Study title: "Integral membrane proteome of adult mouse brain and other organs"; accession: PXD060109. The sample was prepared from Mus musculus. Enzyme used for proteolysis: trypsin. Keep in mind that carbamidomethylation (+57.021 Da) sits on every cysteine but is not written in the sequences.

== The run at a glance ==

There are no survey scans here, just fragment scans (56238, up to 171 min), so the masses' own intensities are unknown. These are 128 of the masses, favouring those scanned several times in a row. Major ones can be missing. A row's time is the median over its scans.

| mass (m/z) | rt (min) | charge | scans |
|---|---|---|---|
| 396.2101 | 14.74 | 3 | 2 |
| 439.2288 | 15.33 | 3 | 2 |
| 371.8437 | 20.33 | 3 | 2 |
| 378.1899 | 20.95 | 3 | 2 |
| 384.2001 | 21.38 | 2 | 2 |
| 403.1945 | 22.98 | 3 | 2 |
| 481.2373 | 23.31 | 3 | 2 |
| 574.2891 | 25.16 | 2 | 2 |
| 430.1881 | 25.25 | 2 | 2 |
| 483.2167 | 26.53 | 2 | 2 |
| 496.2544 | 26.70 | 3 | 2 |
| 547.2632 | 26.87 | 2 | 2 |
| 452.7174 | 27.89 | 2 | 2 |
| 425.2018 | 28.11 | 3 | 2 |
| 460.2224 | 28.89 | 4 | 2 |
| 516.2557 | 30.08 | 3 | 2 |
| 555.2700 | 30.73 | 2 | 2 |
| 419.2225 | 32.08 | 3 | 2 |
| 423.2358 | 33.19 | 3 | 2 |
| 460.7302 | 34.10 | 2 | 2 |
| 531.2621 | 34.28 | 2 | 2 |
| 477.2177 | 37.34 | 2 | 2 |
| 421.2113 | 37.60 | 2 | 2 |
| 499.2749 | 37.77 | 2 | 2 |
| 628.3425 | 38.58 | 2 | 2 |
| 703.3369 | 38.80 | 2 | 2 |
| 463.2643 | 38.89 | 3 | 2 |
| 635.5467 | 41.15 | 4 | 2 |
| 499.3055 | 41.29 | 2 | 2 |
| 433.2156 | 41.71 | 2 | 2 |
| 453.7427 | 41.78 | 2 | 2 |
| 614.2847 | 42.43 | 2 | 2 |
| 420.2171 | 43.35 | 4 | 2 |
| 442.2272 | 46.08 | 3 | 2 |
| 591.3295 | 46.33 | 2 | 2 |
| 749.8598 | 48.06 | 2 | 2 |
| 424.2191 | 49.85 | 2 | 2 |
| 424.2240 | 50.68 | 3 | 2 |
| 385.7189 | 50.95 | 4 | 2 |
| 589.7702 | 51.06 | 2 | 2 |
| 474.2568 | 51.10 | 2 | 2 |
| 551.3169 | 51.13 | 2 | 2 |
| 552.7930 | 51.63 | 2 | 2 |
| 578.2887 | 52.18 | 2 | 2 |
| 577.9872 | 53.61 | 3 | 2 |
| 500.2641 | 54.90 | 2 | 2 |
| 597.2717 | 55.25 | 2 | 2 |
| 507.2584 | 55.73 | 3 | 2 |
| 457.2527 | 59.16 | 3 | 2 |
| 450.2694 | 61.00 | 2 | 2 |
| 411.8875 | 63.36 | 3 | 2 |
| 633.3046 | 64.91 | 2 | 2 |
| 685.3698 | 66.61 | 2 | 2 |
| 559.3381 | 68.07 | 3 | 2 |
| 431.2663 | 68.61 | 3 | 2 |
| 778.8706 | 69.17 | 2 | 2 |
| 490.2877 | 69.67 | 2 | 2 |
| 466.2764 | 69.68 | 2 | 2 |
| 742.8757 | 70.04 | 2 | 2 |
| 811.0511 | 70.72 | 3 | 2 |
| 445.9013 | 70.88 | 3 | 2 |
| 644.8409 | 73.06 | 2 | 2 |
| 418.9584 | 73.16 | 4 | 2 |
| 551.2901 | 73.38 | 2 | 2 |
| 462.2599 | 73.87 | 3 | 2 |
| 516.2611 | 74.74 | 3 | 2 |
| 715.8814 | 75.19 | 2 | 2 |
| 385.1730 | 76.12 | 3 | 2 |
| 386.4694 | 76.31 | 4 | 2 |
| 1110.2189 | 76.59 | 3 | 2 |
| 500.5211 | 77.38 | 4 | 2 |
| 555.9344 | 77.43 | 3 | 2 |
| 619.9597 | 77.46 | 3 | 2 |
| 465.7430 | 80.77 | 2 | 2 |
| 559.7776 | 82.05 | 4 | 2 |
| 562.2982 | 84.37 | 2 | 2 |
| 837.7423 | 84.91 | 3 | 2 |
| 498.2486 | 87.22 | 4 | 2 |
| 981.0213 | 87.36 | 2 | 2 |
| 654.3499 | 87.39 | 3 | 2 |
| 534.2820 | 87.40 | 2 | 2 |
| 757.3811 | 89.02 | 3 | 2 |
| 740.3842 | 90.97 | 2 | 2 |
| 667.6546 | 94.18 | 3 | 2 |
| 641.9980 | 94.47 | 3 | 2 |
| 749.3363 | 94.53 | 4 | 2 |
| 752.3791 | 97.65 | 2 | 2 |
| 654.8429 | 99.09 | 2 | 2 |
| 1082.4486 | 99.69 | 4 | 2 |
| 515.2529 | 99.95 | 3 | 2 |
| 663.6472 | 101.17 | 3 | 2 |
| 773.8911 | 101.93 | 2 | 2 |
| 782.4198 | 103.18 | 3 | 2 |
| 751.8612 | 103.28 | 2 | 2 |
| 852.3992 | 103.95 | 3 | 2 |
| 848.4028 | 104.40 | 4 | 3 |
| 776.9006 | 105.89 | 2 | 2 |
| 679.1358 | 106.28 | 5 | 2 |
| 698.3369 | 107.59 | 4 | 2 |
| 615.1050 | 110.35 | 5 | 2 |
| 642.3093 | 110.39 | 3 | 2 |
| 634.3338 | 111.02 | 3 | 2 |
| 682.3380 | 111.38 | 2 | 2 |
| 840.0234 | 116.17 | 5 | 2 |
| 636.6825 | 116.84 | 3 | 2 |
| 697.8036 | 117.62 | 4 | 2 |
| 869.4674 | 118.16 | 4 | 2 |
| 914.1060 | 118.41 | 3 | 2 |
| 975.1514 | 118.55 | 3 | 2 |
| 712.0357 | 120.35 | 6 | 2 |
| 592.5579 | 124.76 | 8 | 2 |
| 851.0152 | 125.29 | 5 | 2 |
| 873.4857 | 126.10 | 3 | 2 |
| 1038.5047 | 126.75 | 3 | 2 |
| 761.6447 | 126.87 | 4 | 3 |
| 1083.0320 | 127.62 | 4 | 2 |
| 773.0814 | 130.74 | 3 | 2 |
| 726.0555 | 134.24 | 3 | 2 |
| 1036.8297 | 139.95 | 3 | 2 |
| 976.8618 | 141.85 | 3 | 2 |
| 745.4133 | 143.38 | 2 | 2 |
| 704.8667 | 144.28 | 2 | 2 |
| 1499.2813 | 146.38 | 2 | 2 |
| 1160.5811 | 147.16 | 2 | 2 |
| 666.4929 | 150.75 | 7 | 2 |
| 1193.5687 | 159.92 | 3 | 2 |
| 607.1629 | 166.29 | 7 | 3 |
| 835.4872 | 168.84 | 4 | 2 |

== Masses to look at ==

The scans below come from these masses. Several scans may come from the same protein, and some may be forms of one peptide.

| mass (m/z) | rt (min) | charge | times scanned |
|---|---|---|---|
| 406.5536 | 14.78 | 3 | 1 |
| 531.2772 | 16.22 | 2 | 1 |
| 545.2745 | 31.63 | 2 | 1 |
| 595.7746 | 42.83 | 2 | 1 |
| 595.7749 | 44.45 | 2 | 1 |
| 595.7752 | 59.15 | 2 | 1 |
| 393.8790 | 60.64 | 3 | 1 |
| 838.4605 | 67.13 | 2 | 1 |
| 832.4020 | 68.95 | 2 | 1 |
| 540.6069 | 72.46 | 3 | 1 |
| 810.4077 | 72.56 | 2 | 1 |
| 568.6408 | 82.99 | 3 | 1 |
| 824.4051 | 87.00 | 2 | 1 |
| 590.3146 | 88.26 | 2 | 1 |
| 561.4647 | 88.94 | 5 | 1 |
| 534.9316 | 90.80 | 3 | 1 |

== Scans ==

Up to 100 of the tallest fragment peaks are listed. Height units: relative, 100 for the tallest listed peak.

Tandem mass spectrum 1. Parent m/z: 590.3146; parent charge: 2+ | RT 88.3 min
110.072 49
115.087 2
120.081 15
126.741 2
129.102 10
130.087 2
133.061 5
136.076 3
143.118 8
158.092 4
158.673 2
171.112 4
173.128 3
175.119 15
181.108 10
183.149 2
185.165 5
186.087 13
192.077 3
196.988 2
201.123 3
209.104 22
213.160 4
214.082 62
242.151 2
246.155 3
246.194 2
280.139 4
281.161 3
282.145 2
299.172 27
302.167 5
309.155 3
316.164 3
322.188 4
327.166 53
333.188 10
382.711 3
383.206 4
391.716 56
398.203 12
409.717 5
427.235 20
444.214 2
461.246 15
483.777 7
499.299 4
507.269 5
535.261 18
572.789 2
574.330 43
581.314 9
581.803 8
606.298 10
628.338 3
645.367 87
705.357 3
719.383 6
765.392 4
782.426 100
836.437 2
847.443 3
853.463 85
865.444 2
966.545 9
Ion assignments:
110.072  immonium H
158.092  y1-NH3
175.119  y1
181.108  int. AH-CO
186.087  a2
209.104  int. AH
214.082  b2
242.151  int. LQ
246.155  y2
280.139  int. AHA
299.172  a3
309.155  b3-H2O
316.164  y3-NH3
322.188  int. LAH
327.166  b3
333.188  y3
382.711  y7-H2O(2+)
383.206  y7-NH3(2+)
391.716  y7(2+)
398.203  b4
427.235  y8(2+)
461.246  y4
483.777  y9(2+)
507.269  a5
535.261  b5
574.330  y5
581.314  prec-H2O(2+)
581.803  prec-NH3(2+)
606.298  b6
628.338  y6-NH3
645.367  y6
719.383  b7
765.392  y7-NH3
782.426  y7
836.437  y8-NH3
847.443  b8
853.463  y8
966.545  y9
Proposed sequence: (fo)-NALAHALQSAR
Confidence: high, 90%
Not ruled out: none

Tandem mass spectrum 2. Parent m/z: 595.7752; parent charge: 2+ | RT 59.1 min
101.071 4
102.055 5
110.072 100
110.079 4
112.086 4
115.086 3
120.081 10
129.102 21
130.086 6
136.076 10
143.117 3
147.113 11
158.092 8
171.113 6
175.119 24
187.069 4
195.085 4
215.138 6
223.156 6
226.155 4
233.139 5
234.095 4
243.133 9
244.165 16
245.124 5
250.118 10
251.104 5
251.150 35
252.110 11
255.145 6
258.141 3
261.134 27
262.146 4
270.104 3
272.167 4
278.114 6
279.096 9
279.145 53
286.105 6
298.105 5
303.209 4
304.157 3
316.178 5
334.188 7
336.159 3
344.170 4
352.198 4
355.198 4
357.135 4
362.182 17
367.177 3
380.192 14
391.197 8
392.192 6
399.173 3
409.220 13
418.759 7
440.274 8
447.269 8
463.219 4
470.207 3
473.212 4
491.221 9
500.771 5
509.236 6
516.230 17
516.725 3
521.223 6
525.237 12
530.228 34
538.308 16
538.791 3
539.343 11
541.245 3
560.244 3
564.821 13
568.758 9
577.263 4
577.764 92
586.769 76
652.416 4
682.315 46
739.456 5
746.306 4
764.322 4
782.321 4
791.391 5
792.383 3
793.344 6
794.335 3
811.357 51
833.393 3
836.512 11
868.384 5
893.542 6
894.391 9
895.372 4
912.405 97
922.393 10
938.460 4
Ion assignments:
102.055  immonium E
110.072  immonium H
112.086  immonium R-NH3
120.081  immonium F
158.092  y1-NH3
175.119  y1
245.124  y2-NH3
251.150  a2
261.134  b2-H2O
279.145  b2
352.198  a3
362.182  b3-H2O
380.192  b3
392.192  y3-NH3
409.220  y3
491.221  b4-H2O
509.236  b4
516.230  y9-H2O(2+)
516.725  y9-NH3(2+)
525.237  y9(2+)
586.769  prec-H2O(2+)
682.315  y6
764.322  b7-H2O
793.344  y7-H2O
794.335  y7-NH3
811.357  y7
894.391  y8-H2O
895.372  y8-NH3
912.405  y8
Proposed sequence: (fo)-LHTESGEFSR
Confidence: high, 90%
Not ruled out: none

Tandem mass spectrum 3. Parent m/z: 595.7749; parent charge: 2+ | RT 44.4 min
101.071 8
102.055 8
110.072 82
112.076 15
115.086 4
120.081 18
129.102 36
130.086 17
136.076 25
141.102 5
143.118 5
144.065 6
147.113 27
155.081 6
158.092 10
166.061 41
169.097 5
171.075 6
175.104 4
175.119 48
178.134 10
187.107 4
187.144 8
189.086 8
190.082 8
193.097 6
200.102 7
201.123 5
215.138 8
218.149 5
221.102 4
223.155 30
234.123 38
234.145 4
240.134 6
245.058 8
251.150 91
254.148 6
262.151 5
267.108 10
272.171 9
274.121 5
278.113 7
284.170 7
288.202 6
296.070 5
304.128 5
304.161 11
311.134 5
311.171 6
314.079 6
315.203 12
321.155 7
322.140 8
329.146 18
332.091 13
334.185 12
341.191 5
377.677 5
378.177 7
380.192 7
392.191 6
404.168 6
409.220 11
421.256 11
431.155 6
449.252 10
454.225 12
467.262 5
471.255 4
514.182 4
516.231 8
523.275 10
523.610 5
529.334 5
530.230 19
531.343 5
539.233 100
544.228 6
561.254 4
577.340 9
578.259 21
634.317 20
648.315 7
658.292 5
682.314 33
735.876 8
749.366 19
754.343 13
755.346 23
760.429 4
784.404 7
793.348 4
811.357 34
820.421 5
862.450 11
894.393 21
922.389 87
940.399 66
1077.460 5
Same precursor as scan 2, but 15 min earlier. A modification may sit on another residue here, which would move the fragments between the two sites. Recurring here: that scan's b3, y1, y3, y6 and y7.
Ion assignments:
102.055  immonium E
110.072  immonium H
120.081  immonium F
158.092  y1-NH3
175.119  y1
223.155  a2
251.150  b2
262.151  y2
267.108  int. HT(fo)
380.192  b3
392.191  y3-NH3
409.220  y3
530.230  y9-H2O(2+)
539.233  y9(2+)
578.259  b5-H2O
682.314  y6
793.348  y7-H2O
811.357  y7
922.389  y8-H2O
940.399  y8
1077.460  y9
Proposed sequence: LHT(fo)ESGEFSR
Confidence: high, 90%
Not ruled out: none

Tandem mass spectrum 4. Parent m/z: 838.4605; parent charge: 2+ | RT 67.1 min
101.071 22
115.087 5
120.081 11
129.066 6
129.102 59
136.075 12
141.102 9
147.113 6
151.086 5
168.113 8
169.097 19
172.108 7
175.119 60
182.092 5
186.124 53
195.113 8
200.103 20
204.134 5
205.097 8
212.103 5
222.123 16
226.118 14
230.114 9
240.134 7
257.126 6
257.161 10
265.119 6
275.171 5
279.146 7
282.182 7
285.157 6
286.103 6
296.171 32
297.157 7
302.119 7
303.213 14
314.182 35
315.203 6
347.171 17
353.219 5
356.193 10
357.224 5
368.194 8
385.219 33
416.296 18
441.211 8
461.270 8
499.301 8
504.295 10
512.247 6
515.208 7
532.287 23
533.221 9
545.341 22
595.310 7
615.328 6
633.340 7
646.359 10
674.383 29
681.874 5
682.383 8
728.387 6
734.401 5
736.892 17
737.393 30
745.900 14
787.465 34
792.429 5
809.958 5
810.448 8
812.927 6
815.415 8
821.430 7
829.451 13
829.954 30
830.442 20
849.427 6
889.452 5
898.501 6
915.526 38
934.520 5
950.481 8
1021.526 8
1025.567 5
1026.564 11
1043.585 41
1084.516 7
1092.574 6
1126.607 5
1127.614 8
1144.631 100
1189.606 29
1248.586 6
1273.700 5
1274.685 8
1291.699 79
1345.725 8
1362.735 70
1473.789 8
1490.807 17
Ion assignments:
101.071  immonium Q
120.081  immonium F
168.113  b2-H2O
169.097  b2-NH3
172.108  int. QA-CO
175.119  y1
186.124  b2
200.103  int. QA
212.103  int. TQ-H2O
230.114  int. TQ
257.126  int. QQ
257.161  int. KQ
296.171  b3-H2O
297.157  b3-NH3
303.213  y2
314.182  b3
347.171  int. QAF
357.224  a4
368.194  b4-NH3
385.219  b4
416.296  y3
504.295  a5
532.287  b5
545.341  y4
615.328  b6-H2O
633.340  b6
646.359  y10(2+)
674.383  y5
681.874  y11(2+)
736.892  y12-H2O(2+)
737.393  y12-NH3(2+)
745.900  y12(2+)
787.465  y6
829.451  prec-H2O(2+)
829.954  prec-NH3(2+)
889.452  b8
898.501  y7-NH3
915.526  y7
1025.567  y8-H2O
1026.564  y8-NH3
1043.585  y8
1127.614  y9-NH3
1144.631  y9
1273.700  y10-H2O
1274.685  y10-NH3
1291.699  y10
1362.735  y11
1490.807  y12
Proposed sequence: GKQAFTQQIEELKR
Confidence: very high, 99%
Not ruled out: none
Further peaks fit a co-eluting peptide: DSTQTPAIAPQSQPAATDSSVSVQK (3+), giving y1 147.113, y2 275.171, y4 461.270, b5 533.221, y7 734.401, y8 849.427, y9 950.481, y12 1189.606

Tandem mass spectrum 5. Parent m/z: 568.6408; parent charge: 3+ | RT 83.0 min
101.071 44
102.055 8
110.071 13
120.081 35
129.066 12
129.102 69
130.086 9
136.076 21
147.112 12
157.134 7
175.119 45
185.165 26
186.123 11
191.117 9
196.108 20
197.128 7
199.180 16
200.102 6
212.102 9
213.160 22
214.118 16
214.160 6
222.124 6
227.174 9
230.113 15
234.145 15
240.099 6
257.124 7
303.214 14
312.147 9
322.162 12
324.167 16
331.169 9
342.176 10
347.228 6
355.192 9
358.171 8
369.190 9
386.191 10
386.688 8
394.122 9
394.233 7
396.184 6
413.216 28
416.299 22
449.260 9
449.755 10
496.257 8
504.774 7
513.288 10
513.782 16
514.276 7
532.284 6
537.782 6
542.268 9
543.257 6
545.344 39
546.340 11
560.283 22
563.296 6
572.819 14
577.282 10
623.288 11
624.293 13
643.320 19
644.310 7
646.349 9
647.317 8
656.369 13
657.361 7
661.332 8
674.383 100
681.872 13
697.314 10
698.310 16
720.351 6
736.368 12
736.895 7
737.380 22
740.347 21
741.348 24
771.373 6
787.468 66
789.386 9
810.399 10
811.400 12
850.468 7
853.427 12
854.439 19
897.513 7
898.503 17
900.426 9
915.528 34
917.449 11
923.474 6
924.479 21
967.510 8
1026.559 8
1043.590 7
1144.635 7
Compared with scan 4, this peptide measures about 27.99 Da heavier. Shared peaks include scan 4's y4, y5, y6, y7, y8, y9, y10(2+) and y11(2+). Shifted by that mass: that scan's b2 to 214.118, b3 to 342.176, b4 to 413.216, b5 to 560.283, b6 to 661.332.
Ion assignments:
101.071  immonium Q
102.055  immonium E
120.081  immonium F
175.119  y1
186.123  a2
196.108  b2-H2O
200.102  int. QA
212.102  int. TQ-H2O
214.118  b2
230.113  int. TQ
257.124  int. QQ
303.214  y2
322.162  b6-H2O(2+)
324.167  b3-H2O
331.169  b6(2+)
342.176  b3
358.171  int. TQQ
386.191  b7-H2O(2+)
386.688  b7-NH3(2+)
394.233  y6(2+)
396.184  b4-NH3
413.216  b4
416.299  y3
449.260  y7-H2O(2+)
449.755  y7-NH3(2+)
513.288  y8-H2O(2+)
513.782  y8-NH3(2+)
532.284  a5
542.268  b5-H2O
543.257  b5-NH3
545.344  y4
560.283  b5
572.819  y9(2+)
643.320  b6-H2O
644.310  b6-NH3
646.349  y10(2+)
656.369  y5-H2O
657.361  y5-NH3
661.332  b6
674.383  y5
681.872  y11(2+)
736.895  y12-H2O(2+)
771.373  b7-H2O
787.468  y6
789.386  b7
897.513  y7-H2O
898.503  y7-NH3
900.426  b8-NH3
915.528  y7
917.449  b8
1026.559  y8-NH3
1043.590  y8
1144.635  y9
Proposed sequence: (fo)-GKQAFTQQIEELKR
Confidence: high, 85%
Not ruled out: something else (very low, 15%)

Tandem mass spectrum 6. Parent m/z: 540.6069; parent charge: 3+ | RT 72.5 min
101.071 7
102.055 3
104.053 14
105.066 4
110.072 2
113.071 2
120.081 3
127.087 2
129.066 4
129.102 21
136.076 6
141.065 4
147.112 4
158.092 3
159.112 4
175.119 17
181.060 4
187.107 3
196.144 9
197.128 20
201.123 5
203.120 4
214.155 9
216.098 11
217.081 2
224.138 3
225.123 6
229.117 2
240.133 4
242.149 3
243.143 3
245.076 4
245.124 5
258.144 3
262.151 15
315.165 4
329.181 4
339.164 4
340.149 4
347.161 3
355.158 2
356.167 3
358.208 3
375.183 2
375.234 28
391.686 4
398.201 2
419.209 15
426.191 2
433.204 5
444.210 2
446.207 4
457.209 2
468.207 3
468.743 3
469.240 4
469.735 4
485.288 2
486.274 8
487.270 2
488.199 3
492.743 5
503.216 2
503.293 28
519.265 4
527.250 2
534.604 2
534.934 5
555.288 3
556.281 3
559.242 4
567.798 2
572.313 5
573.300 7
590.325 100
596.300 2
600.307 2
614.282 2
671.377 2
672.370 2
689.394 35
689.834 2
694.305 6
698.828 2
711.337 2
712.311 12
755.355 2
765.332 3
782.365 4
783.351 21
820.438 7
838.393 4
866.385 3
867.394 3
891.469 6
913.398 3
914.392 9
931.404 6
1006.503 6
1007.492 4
Ion assignments:
101.071  a1
102.055  immonium E
104.053  immonium M
158.092  y1-NH3
159.112  int. VS-CO
175.119  y1
187.107  int. VS
201.123  int. LS
214.155  a2
216.098  int. SQ
217.081  int. DE-CO
224.138  b2-H2O
225.123  b2-NH3
229.117  int. LD
240.133  int. EK-H2O
242.149  b2
243.143  y4-H2O(2+)
245.076  int. DE
245.124  y2-NH3
258.144  int. EK
262.151  y2
315.165  int. KDA
329.181  a3
339.164  b3-H2O
340.149  b3-NH3
356.167  b6-H2O(2+)
358.208  y3-NH3
375.234  y3
391.686  b7-H2O(2+)
444.210  int. EKDA
446.207  int. KDAM
457.209  b8-H2O(2+)
468.207  b4-H2O
485.288  y4-H2O
488.199  int. DEKD
503.293  y4
534.604  prec-H2O(3+)
534.934  prec-NH3(3+)
567.798  y10(2+)
572.313  y5-H2O
573.300  y5-NH3
590.325  y5
596.300  b5-H2O
614.282  b11-H2O(2+)
671.377  y6-H2O
672.370  y6-NH3
689.394  y6
689.834  y12(2+)
711.337  b6-H2O
712.311  b6-NH3
782.365  b7-H2O
783.351  b7-NH3
820.438  y7
891.469  y8
913.398  b8-H2O
914.392  b8-NH3
1006.503  y9
Proposed sequence: QLDEKDAMVSQLSR
Confidence: very high, 99%
Not ruled out: none

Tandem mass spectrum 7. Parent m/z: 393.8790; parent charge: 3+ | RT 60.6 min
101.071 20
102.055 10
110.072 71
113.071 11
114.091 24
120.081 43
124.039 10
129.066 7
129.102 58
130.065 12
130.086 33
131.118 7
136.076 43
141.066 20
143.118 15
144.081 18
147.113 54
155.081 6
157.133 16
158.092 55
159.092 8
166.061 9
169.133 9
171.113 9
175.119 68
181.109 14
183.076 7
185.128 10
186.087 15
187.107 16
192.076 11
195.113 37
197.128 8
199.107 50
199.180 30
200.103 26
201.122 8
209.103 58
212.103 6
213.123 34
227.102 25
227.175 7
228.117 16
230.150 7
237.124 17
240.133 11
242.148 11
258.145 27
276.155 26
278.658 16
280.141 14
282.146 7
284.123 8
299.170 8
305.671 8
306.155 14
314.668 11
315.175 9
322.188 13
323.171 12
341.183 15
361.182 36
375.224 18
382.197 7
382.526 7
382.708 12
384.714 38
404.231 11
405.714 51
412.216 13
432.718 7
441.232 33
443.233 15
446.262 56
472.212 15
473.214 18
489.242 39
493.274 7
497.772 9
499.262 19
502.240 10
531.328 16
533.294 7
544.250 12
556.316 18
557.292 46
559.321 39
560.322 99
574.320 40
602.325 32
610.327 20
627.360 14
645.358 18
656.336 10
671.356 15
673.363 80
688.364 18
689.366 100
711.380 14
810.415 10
Ion assignments:
101.071  immonium Q
110.072  immonium H
158.092  a2
175.119  y1
186.087  b2
280.141  int. AHA
282.146  b3-NH3
299.170  b3
322.188  int. LAH
361.182  y3
405.714  y7(2+)
432.718  y8-NH3(2+)
441.232  y8(2+)
472.212  y4-NH3
489.242  y4
497.772  y9(2+)
533.294  y10(2+)
602.325  y5
656.336  y6-NH3
673.363  y6
810.415  y7
Proposed sequence: NALAHALQS(fo)AR
Confidence: high, 90%
Not ruled out: none

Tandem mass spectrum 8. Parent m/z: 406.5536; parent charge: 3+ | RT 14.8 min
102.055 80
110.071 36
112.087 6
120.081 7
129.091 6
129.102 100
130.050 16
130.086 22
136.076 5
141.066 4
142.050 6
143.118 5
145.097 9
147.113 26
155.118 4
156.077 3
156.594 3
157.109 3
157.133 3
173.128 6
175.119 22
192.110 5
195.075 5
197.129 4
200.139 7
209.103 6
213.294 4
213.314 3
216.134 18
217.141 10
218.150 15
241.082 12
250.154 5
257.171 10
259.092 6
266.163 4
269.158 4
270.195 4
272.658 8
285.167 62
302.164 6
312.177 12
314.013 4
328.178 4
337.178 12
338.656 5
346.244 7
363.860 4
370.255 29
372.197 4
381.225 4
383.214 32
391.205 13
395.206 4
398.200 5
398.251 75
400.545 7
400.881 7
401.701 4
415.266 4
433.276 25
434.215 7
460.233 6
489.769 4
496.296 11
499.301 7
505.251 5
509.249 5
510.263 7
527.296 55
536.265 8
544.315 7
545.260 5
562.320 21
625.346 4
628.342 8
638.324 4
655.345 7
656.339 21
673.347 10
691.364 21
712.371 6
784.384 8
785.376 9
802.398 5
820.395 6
Ion assignments:
102.055  immonium E
112.087  immonium R-NH3
129.102  y1-H2O
130.086  y1-NH3
147.113  y1
200.139  y2-H2O
216.134  int. SK
217.141  y4(2+)
218.150  y2
241.082  int. EE-H2O
257.171  a2
259.092  int. EE
272.658  y5-H2O(2+)
285.167  b2
337.178  y6-H2O(2+)
346.244  y3
370.255  a3
381.225  b3-NH3
398.251  b3
400.545  prec-H2O(3+)
400.881  prec-NH3(3+)
401.701  y7-H2O(2+)
415.266  y4-H2O
433.276  y4
499.301  a4
510.263  b4-NH3
527.296  b4
544.315  y5-H2O
562.320  y5
628.342  a5
638.324  b5-H2O
656.339  b5
673.347  y6-H2O
691.364  y6
785.376  b6
802.398  y7-H2O
820.395  y7
Proposed sequence: RQLEEESKAK
Confidence: very high, 99%
Not ruled out: none

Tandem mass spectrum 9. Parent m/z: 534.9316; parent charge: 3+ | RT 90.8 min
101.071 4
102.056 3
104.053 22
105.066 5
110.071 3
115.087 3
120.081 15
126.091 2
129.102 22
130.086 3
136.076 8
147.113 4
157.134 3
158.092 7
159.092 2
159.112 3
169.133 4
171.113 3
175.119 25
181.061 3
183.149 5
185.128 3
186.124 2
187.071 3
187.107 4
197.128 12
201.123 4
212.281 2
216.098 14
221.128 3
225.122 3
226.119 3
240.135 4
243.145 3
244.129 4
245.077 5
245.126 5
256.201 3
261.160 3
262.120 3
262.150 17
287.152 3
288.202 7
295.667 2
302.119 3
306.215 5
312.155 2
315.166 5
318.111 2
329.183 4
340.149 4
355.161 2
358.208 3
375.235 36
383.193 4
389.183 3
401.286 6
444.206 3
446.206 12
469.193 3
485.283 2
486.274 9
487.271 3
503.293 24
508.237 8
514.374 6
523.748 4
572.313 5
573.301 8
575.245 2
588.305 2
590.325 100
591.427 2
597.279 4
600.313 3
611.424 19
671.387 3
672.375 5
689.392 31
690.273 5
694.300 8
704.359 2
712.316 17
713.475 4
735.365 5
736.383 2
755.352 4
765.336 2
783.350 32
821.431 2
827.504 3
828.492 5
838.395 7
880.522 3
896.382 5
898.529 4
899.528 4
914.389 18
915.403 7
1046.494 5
Relative to scan 6, the neutral mass is about 17.03 Da lighter. Recurring here: scan 6's y1, y2, y3, y4, y5 and y6. Moved by the same mass: scan 6's b2 to 225.122.
Ion assignments:
101.071  immonium Q
102.056  immonium E
104.053  immonium M
158.092  y1-NH3
159.112  int. VS-CO
175.119  y1
187.071  int. DA
187.107  int. VS
197.128  a2
201.123  int. LS
216.098  int. SQ
225.122  b2
243.145  y4-H2O(2+)
245.077  int. DE
245.126  y2-NH3
262.150  y2
287.152  y5-NH3(2+)
295.667  y5(2+)
312.155  a3
315.166  int. KDA
318.111  int. DAM
329.183  int. SQL
340.149  b3
358.208  y3-NH3
375.235  y3
389.183  int. AMVS
444.206  int. EKDA
446.206  int. KDAM
469.193  b4
485.283  y4-H2O
503.293  y4
572.313  y5-H2O
573.301  y5-NH3
590.325  y5
597.279  b5
671.387  y6-H2O
672.375  y6-NH3
689.392  y6
694.300  b6-H2O
712.316  b6
755.352  a7
765.336  b7-H2O
783.350  b7
896.382  b8-H2O
914.389  b8
Proposed sequence: (pyro)-QLDEKDAMVSQLSR
Confidence: very high, 99%
Not ruled out: none
Further peaks fit a co-eluting peptide: DKYTPVADTPILIR (3+), giving b2 244.129, y2 288.202, y3 401.286, b4 508.237, y4 514.374, y5 611.424, b6 704.359, y8 898.529

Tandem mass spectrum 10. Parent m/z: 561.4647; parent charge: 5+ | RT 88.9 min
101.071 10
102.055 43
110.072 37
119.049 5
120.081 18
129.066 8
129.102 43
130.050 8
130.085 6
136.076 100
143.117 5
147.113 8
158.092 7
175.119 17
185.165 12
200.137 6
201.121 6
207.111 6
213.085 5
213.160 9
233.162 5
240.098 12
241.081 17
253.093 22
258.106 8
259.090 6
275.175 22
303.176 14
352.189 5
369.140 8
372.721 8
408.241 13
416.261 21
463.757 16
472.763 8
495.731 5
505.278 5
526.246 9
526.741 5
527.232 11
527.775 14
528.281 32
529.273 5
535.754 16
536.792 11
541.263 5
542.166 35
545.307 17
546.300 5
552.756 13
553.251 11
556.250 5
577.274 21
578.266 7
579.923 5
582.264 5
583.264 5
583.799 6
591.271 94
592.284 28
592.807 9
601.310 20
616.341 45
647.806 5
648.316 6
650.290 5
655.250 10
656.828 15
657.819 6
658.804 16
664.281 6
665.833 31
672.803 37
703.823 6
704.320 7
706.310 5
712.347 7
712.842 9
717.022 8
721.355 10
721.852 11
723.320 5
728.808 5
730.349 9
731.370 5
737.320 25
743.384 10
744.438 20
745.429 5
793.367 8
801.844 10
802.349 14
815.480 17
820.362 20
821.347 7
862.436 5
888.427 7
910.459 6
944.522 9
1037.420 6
Ion assignments: none made
Proposed sequence: unidentified

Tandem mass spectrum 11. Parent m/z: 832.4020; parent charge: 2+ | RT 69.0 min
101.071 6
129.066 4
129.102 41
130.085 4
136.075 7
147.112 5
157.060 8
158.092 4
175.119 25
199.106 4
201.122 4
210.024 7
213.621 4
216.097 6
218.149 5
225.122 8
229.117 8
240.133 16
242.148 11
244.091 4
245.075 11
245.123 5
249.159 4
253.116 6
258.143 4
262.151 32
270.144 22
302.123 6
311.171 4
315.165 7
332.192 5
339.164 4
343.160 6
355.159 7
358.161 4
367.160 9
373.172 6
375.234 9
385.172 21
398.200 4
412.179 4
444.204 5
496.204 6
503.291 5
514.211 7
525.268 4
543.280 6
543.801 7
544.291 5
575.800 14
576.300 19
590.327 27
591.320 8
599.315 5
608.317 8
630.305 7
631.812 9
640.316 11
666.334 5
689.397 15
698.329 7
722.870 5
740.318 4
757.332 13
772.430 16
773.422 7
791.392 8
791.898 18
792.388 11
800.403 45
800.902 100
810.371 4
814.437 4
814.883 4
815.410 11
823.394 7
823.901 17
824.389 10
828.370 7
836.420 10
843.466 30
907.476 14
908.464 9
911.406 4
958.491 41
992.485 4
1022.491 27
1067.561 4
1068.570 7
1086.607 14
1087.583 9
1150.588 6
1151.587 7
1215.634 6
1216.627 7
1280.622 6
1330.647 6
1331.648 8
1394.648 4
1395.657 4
Compared with scan 6, this peptide measures about 43.99 Da heavier. Shared peaks include that scan's y1, y2, y3, y4, y5 and y6.
Ion assignments:
101.071  immonium Q
129.066  a1
157.060  b1
158.092  y1-NH3
175.119  y1
242.148  a2
245.123  y2-NH3
253.116  b2-NH3
262.151  y2
270.144  b2
315.165  int. KDA
355.159  int. DEK-H2O
358.161  int. LDE
367.160  b3-H2O
373.172  int. DEK
375.234  y3
385.172  b3
496.204  b4-H2O
503.291  y4
514.211  b4
543.801  y10-CH4SO(2+)
575.800  y10(2+)
576.300  y10(2+)+i
590.327  y5
608.317  y11-CH4SO(2+)
631.812  y11-NH3(2+)
640.316  y11(2+)
689.397  y6
740.318  b6-NH3
757.332  b6
772.430  y7-CH4SO
800.403  prec-CH4SO(2+)
810.371  b7-H2O
823.394  prec-H2O(2+)
823.901  prec-NH3(2+)
828.370  b7
836.420  y7
843.466  y8-CH4SO
907.476  y8
911.406  b8-CH4SO
958.491  y9-CH4SO
1022.491  y9
1150.588  y10
1151.587  y10+i
1215.634  y11-CH4SO
1216.627  y11-CH4SO+i
1394.648  y12
1395.657  y12+i
Proposed sequence: (fo)-QLDEKDAM(ox)VSQLSR
Confidence: high, 90%
Not ruled out: none

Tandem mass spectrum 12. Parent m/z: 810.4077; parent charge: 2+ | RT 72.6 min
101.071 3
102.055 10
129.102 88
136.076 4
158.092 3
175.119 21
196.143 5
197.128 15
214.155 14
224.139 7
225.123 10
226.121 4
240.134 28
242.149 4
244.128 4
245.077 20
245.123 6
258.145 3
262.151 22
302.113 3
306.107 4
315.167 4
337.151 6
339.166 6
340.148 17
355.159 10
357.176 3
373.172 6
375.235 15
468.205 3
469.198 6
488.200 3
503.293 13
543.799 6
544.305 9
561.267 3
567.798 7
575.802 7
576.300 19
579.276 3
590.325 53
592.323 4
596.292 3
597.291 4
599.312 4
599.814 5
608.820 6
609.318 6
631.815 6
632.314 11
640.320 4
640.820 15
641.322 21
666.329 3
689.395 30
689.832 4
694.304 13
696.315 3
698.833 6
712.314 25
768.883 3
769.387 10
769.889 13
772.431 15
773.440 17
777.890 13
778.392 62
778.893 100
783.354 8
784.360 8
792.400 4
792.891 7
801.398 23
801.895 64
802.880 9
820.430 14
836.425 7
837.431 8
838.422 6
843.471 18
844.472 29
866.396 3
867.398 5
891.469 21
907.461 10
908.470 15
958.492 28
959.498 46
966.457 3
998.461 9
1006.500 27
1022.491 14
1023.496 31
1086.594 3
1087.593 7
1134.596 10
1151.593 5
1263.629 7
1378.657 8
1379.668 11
The same neutral mass as scan 6, in a different charge state and at about the same time. Recurring here: scan 6's y4, y5, y6, y7, y8, y9, y10(2+) and y12(2+).
Ion assignments:
101.071  a1
102.055  immonium E
158.092  y1-NH3
175.119  y1
214.155  a2
224.139  b2-H2O
225.123  b2-NH3
242.149  b2
245.123  y2-NH3
262.151  y2
315.167  int. KDA
339.166  b3-H2O
340.148  b3-NH3
355.159  int. DEK-H2O
357.176  b3
373.172  int. DEK
375.235  y3
468.205  b4-H2O
469.198  b4-NH3
488.200  int. DEKD
503.293  y4
567.798  y10(2+)
590.325  y5
597.291  b5-NH3
632.314  y11(2+)
689.395  y6
689.832  y12(2+)
712.314  b6-NH3
783.354  b7-NH3
801.398  prec-H2O(2+)
801.895  prec-NH3(2+)
820.430  y7
891.469  y8
1006.500  y9
1134.596  y10
1263.629  y11
1378.657  y12
1379.668  y12+i
Proposed sequence: QLDEKDAMVSQLSR
Confidence: very high, 99%
Not ruled out: none

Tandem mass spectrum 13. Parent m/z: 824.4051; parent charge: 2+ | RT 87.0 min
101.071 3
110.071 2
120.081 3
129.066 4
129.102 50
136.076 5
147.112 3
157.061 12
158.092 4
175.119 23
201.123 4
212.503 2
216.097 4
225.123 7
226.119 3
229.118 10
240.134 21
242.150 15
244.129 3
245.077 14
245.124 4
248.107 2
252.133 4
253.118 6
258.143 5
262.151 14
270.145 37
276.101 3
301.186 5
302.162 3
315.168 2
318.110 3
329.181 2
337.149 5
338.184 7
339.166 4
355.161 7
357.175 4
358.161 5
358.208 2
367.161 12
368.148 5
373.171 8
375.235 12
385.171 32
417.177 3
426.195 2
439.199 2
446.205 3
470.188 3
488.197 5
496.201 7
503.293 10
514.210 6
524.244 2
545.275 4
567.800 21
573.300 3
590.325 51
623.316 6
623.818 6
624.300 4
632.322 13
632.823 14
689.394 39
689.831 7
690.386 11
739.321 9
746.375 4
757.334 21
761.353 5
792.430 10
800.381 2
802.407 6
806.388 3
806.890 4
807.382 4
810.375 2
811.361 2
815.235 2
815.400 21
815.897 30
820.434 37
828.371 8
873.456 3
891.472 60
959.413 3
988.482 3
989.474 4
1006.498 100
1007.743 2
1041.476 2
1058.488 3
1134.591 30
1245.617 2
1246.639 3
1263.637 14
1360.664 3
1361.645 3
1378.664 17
Compared with scan 11, the neutral mass is about 15.99 Da lighter. Recurring here: that scan's b6, b7, y1, y2, y3, y4, y5 and y6. Shifted by that mass, divided by the ion's charge: scan 11's y7 to 820.434, y8 to 891.472, y9 to 1006.498, y10 to 1134.591, y10(2+) to 567.800.
Ion assignments:
101.071  immonium Q
129.066  a1
157.061  b1
158.092  y1-NH3
175.119  y1
201.123  int. LS
216.097  int. SQ
229.118  int. LD
240.134  int. EK-H2O
242.150  a2
244.129  int. KD
245.077  int. DE
245.124  y2-NH3
252.133  b2-H2O
253.118  b2-NH3
258.143  int. EK
262.151  y2
270.145  b2
315.168  int. KDA
318.110  int. DAM
329.181  int. SQL
355.161  int. DEK-H2O
357.175  a3
358.161  int. LDE
358.208  y3-NH3
367.161  b3-H2O
368.148  b3-NH3
373.171  int. DEK
375.235  y3
385.171  b3
417.177  int. DAMV
446.205  int. KDAM
488.197  int. DEKD
496.201  b4-H2O
503.293  y4
514.210  b4
567.800  y10(2+)
573.300  y5-NH3
590.325  y5
623.316  y11-H2O(2+)
623.818  y11-H2O(2+)+i
624.300  b5-H2O
632.322  y11(2+)
632.823  y11(2+)+i
689.394  y6
689.831  y12(2+)
739.321  b6-H2O
746.375  y13(2+)
757.334  b6
800.381  a7
815.400  prec-H2O(2+)
815.897  prec-NH3(2+)
820.434  y7
828.371  b7
873.456  y8-H2O
891.472  y8
959.413  b8
988.482  y9-H2O
989.474  y9-NH3
1006.498  y9
1058.488  b9
1134.591  y10
1245.617  y11-H2O
1263.637  y11
1361.645  y12-NH3
1378.664  y12
Proposed sequence: (fo)-QLDEKDAMVSQLSR
Confidence: moderate, 70%
Not ruled out: something else (very low, 30%)

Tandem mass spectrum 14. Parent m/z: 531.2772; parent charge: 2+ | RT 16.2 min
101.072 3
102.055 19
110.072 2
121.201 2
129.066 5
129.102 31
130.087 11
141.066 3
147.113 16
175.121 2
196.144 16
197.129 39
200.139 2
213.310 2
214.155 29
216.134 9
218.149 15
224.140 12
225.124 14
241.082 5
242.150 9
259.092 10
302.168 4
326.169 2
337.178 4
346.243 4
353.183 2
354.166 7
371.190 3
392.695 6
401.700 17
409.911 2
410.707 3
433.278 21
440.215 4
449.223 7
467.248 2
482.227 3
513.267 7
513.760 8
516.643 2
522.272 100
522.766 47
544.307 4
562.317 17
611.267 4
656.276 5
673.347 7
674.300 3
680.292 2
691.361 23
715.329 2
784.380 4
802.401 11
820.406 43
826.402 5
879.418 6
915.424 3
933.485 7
Compared with scan 8, the neutral mass is about 156.10 Da lighter. Shared peaks include that scan's y1, y2, y3, y4, y5, y6 and y7. Shifted by that mass: scan 8's b3 to 242.150 (b2 here), b4 to 371.190 (b3 here).
Ion assignments:
101.072  a1
102.055  immonium E
129.102  y1-H2O
130.087  y1-NH3
147.113  y1
200.139  y2-H2O
214.155  a2
216.134  int. SK
218.149  y2
224.140  b2-H2O
225.124  b2-NH3
241.082  int. EE-H2O
242.150  b2
259.092  int. EE
337.178  y6-H2O(2+)
346.243  y3
353.183  b3-H2O
354.166  b3-NH3
371.190  b3
401.700  y7-H2O(2+)
410.707  y7(2+)
433.278  y4
449.223  b8-H2O(2+)
467.248  y8(2+)
482.227  b4-H2O
522.272  prec-H2O(2+)
522.766  prec-NH3(2+)
544.307  y5-H2O
562.317  y5
611.267  b5-H2O
673.347  y6-H2O
691.361  y6
802.401  y7-H2O
820.406  y7
826.402  b7-H2O
933.485  y8
Proposed sequence: QLEEESKAK
Confidence: very high, 99%
Not ruled out: none

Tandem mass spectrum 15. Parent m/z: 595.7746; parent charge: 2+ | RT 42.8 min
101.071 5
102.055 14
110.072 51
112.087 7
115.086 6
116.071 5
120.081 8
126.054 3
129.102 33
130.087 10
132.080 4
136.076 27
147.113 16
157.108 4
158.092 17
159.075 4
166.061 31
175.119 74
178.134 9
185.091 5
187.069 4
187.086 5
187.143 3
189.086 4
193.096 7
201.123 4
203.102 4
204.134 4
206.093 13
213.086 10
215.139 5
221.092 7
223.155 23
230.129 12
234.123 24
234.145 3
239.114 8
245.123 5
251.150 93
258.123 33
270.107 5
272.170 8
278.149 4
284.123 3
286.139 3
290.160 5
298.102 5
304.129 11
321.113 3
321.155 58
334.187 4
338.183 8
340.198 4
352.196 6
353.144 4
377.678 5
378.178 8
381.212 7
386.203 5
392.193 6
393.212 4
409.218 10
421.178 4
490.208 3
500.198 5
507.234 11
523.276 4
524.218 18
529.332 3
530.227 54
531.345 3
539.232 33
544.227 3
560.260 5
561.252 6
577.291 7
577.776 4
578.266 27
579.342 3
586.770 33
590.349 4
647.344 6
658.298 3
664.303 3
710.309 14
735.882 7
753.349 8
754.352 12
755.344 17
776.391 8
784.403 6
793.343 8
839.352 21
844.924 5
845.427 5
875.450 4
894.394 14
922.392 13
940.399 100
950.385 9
Same precursor as scan 3, but 2 min earlier. A modification may sit on another residue here, which would move the fragments between the two sites. The peaks in common include that scan's b2, y1, y3, y8 and y9(2+).
Ion assignments:
102.055  immonium E
110.072  immonium H
112.087  immonium R-NH3
120.081  immonium F
157.108  y1-H2O
158.092  y1-NH3
159.075  int. GE-CO
175.119  y1
187.069  int. GE
223.155  a2
239.114  int. HT
245.123  y2-NH3
251.150  b2
334.187  b3-H2O
352.196  b3
392.193  y3-NH3
409.218  y3
530.227  y9-H2O(2+)
539.232  y9(2+)
586.770  prec-H2O(2+)
710.309  y6
839.352  y7
922.392  y8-H2O
940.399  y8
Proposed sequence: LHTES(fo)GEFSR
Confidence: high, 85%
Not ruled out: something else (very low, 15%)

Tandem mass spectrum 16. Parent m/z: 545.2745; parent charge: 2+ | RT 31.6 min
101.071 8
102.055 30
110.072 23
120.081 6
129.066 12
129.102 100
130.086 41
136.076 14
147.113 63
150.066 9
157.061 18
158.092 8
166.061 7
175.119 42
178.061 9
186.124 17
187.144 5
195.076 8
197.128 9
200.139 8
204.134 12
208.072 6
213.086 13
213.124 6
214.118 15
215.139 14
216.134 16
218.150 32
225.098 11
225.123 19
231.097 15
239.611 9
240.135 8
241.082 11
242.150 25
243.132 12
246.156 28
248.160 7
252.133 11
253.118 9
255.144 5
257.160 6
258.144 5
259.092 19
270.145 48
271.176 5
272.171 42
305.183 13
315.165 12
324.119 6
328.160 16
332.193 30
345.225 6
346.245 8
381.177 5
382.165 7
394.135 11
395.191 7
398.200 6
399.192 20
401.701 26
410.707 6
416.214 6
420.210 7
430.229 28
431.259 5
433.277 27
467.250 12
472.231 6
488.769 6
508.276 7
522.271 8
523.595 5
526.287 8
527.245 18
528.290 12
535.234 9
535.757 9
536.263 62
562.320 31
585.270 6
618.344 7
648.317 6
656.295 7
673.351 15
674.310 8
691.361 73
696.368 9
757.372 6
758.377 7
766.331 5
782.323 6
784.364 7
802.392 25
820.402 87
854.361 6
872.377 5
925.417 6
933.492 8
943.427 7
Relative to scan 14, this peptide measures about 27.99 Da heavier. Shared peaks include that scan's y3, y4, y5, y6, y7, y7(2+), y8 and y8(2+). Shifted by that mass: scan 14's b2 to 270.145, b3 to 399.192.
Ion assignments:
101.071  immonium Q
102.055  immonium E
129.066  a1
129.102  y1-H2O
130.086  y1-NH3
147.113  y1
157.061  b1
200.139  y2-H2O
215.139  int. LE-CO
216.134  int. SK
218.150  y2
225.123  int. LE-H2O
231.097  int. EE-CO
241.082  int. EE-H2O
242.150  a2
243.132  int. LE
252.133  b2-H2O
253.118  b2-NH3
259.092  int. EE
270.145  b2
346.245  y3
381.177  b3-H2O
382.165  b3-NH3
399.192  b3
401.701  y7-H2O(2+)
410.707  y7(2+)
416.214  int. ESKA
433.277  y4
467.250  y8(2+)
536.263  prec-H2O(2+)
562.320  y5
673.351  y6-H2O
691.361  y6
802.392  y7-H2O
820.402  y7
925.417  b8-H2O
933.492  y8
943.427  b8
Proposed sequence: (fo)-QLEEESKAK
Confidence: high, 85%
Not ruled out: something else (very low, 15%)

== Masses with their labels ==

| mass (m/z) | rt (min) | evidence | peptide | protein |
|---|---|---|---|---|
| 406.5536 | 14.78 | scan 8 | RQLEEESKAK | Myh4 (or a close relative) |
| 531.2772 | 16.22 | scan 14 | QLEEESKAK | Myh4 (or a close relative) |
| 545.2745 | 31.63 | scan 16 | (fo)-QLEEESKAK | Myh4 (or a close relative) |
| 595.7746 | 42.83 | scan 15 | LHTES(fo)GEFSR | Myh4 |
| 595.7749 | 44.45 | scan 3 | LHT(fo)ESGEFSR | Myh4 |
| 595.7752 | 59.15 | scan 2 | (fo)-LHTESGEFSR | Myh4 |
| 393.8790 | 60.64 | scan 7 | NALAHALQS(fo)AR | Myh4 (or a close relative) |
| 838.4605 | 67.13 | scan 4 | GKQAFTQQIEELKR | Myh4 (or a close relative) |
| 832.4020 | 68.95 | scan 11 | (fo)-QLDEKDAM(ox)VSQLSR | Myh4 |
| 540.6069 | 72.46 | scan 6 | QLDEKDAMVSQLSR | Myh4 |
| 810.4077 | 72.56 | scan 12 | QLDEKDAMVSQLSR | Myh4 |
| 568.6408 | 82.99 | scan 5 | (fo)-GKQAFTQQIEELKR | Myh4 (or a close relative) |
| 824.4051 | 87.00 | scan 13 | (fo)-QLDEKDAMVSQLSR (uncertain) | Myh4, if the peptide is right |
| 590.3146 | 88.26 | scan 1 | (fo)-NALAHALQSAR | Myh4 (or a close relative) |
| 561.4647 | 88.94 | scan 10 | no label | - |
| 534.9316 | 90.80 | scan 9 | (pyro)-QLDEKDAMVSQLSR | Myh4 |

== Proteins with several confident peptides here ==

- Scans 1, 2, 3, 4, 5, 6, 7, 8, 9, 11, 12, 14, 15 and 16: 6 peptides of Myosin-4 (Myh4, Q5SX39). These scans cover residues 1284-1341 of its 1939 residues. 4 of the peptides could also come from a close relative. Scan 13 may belong here too.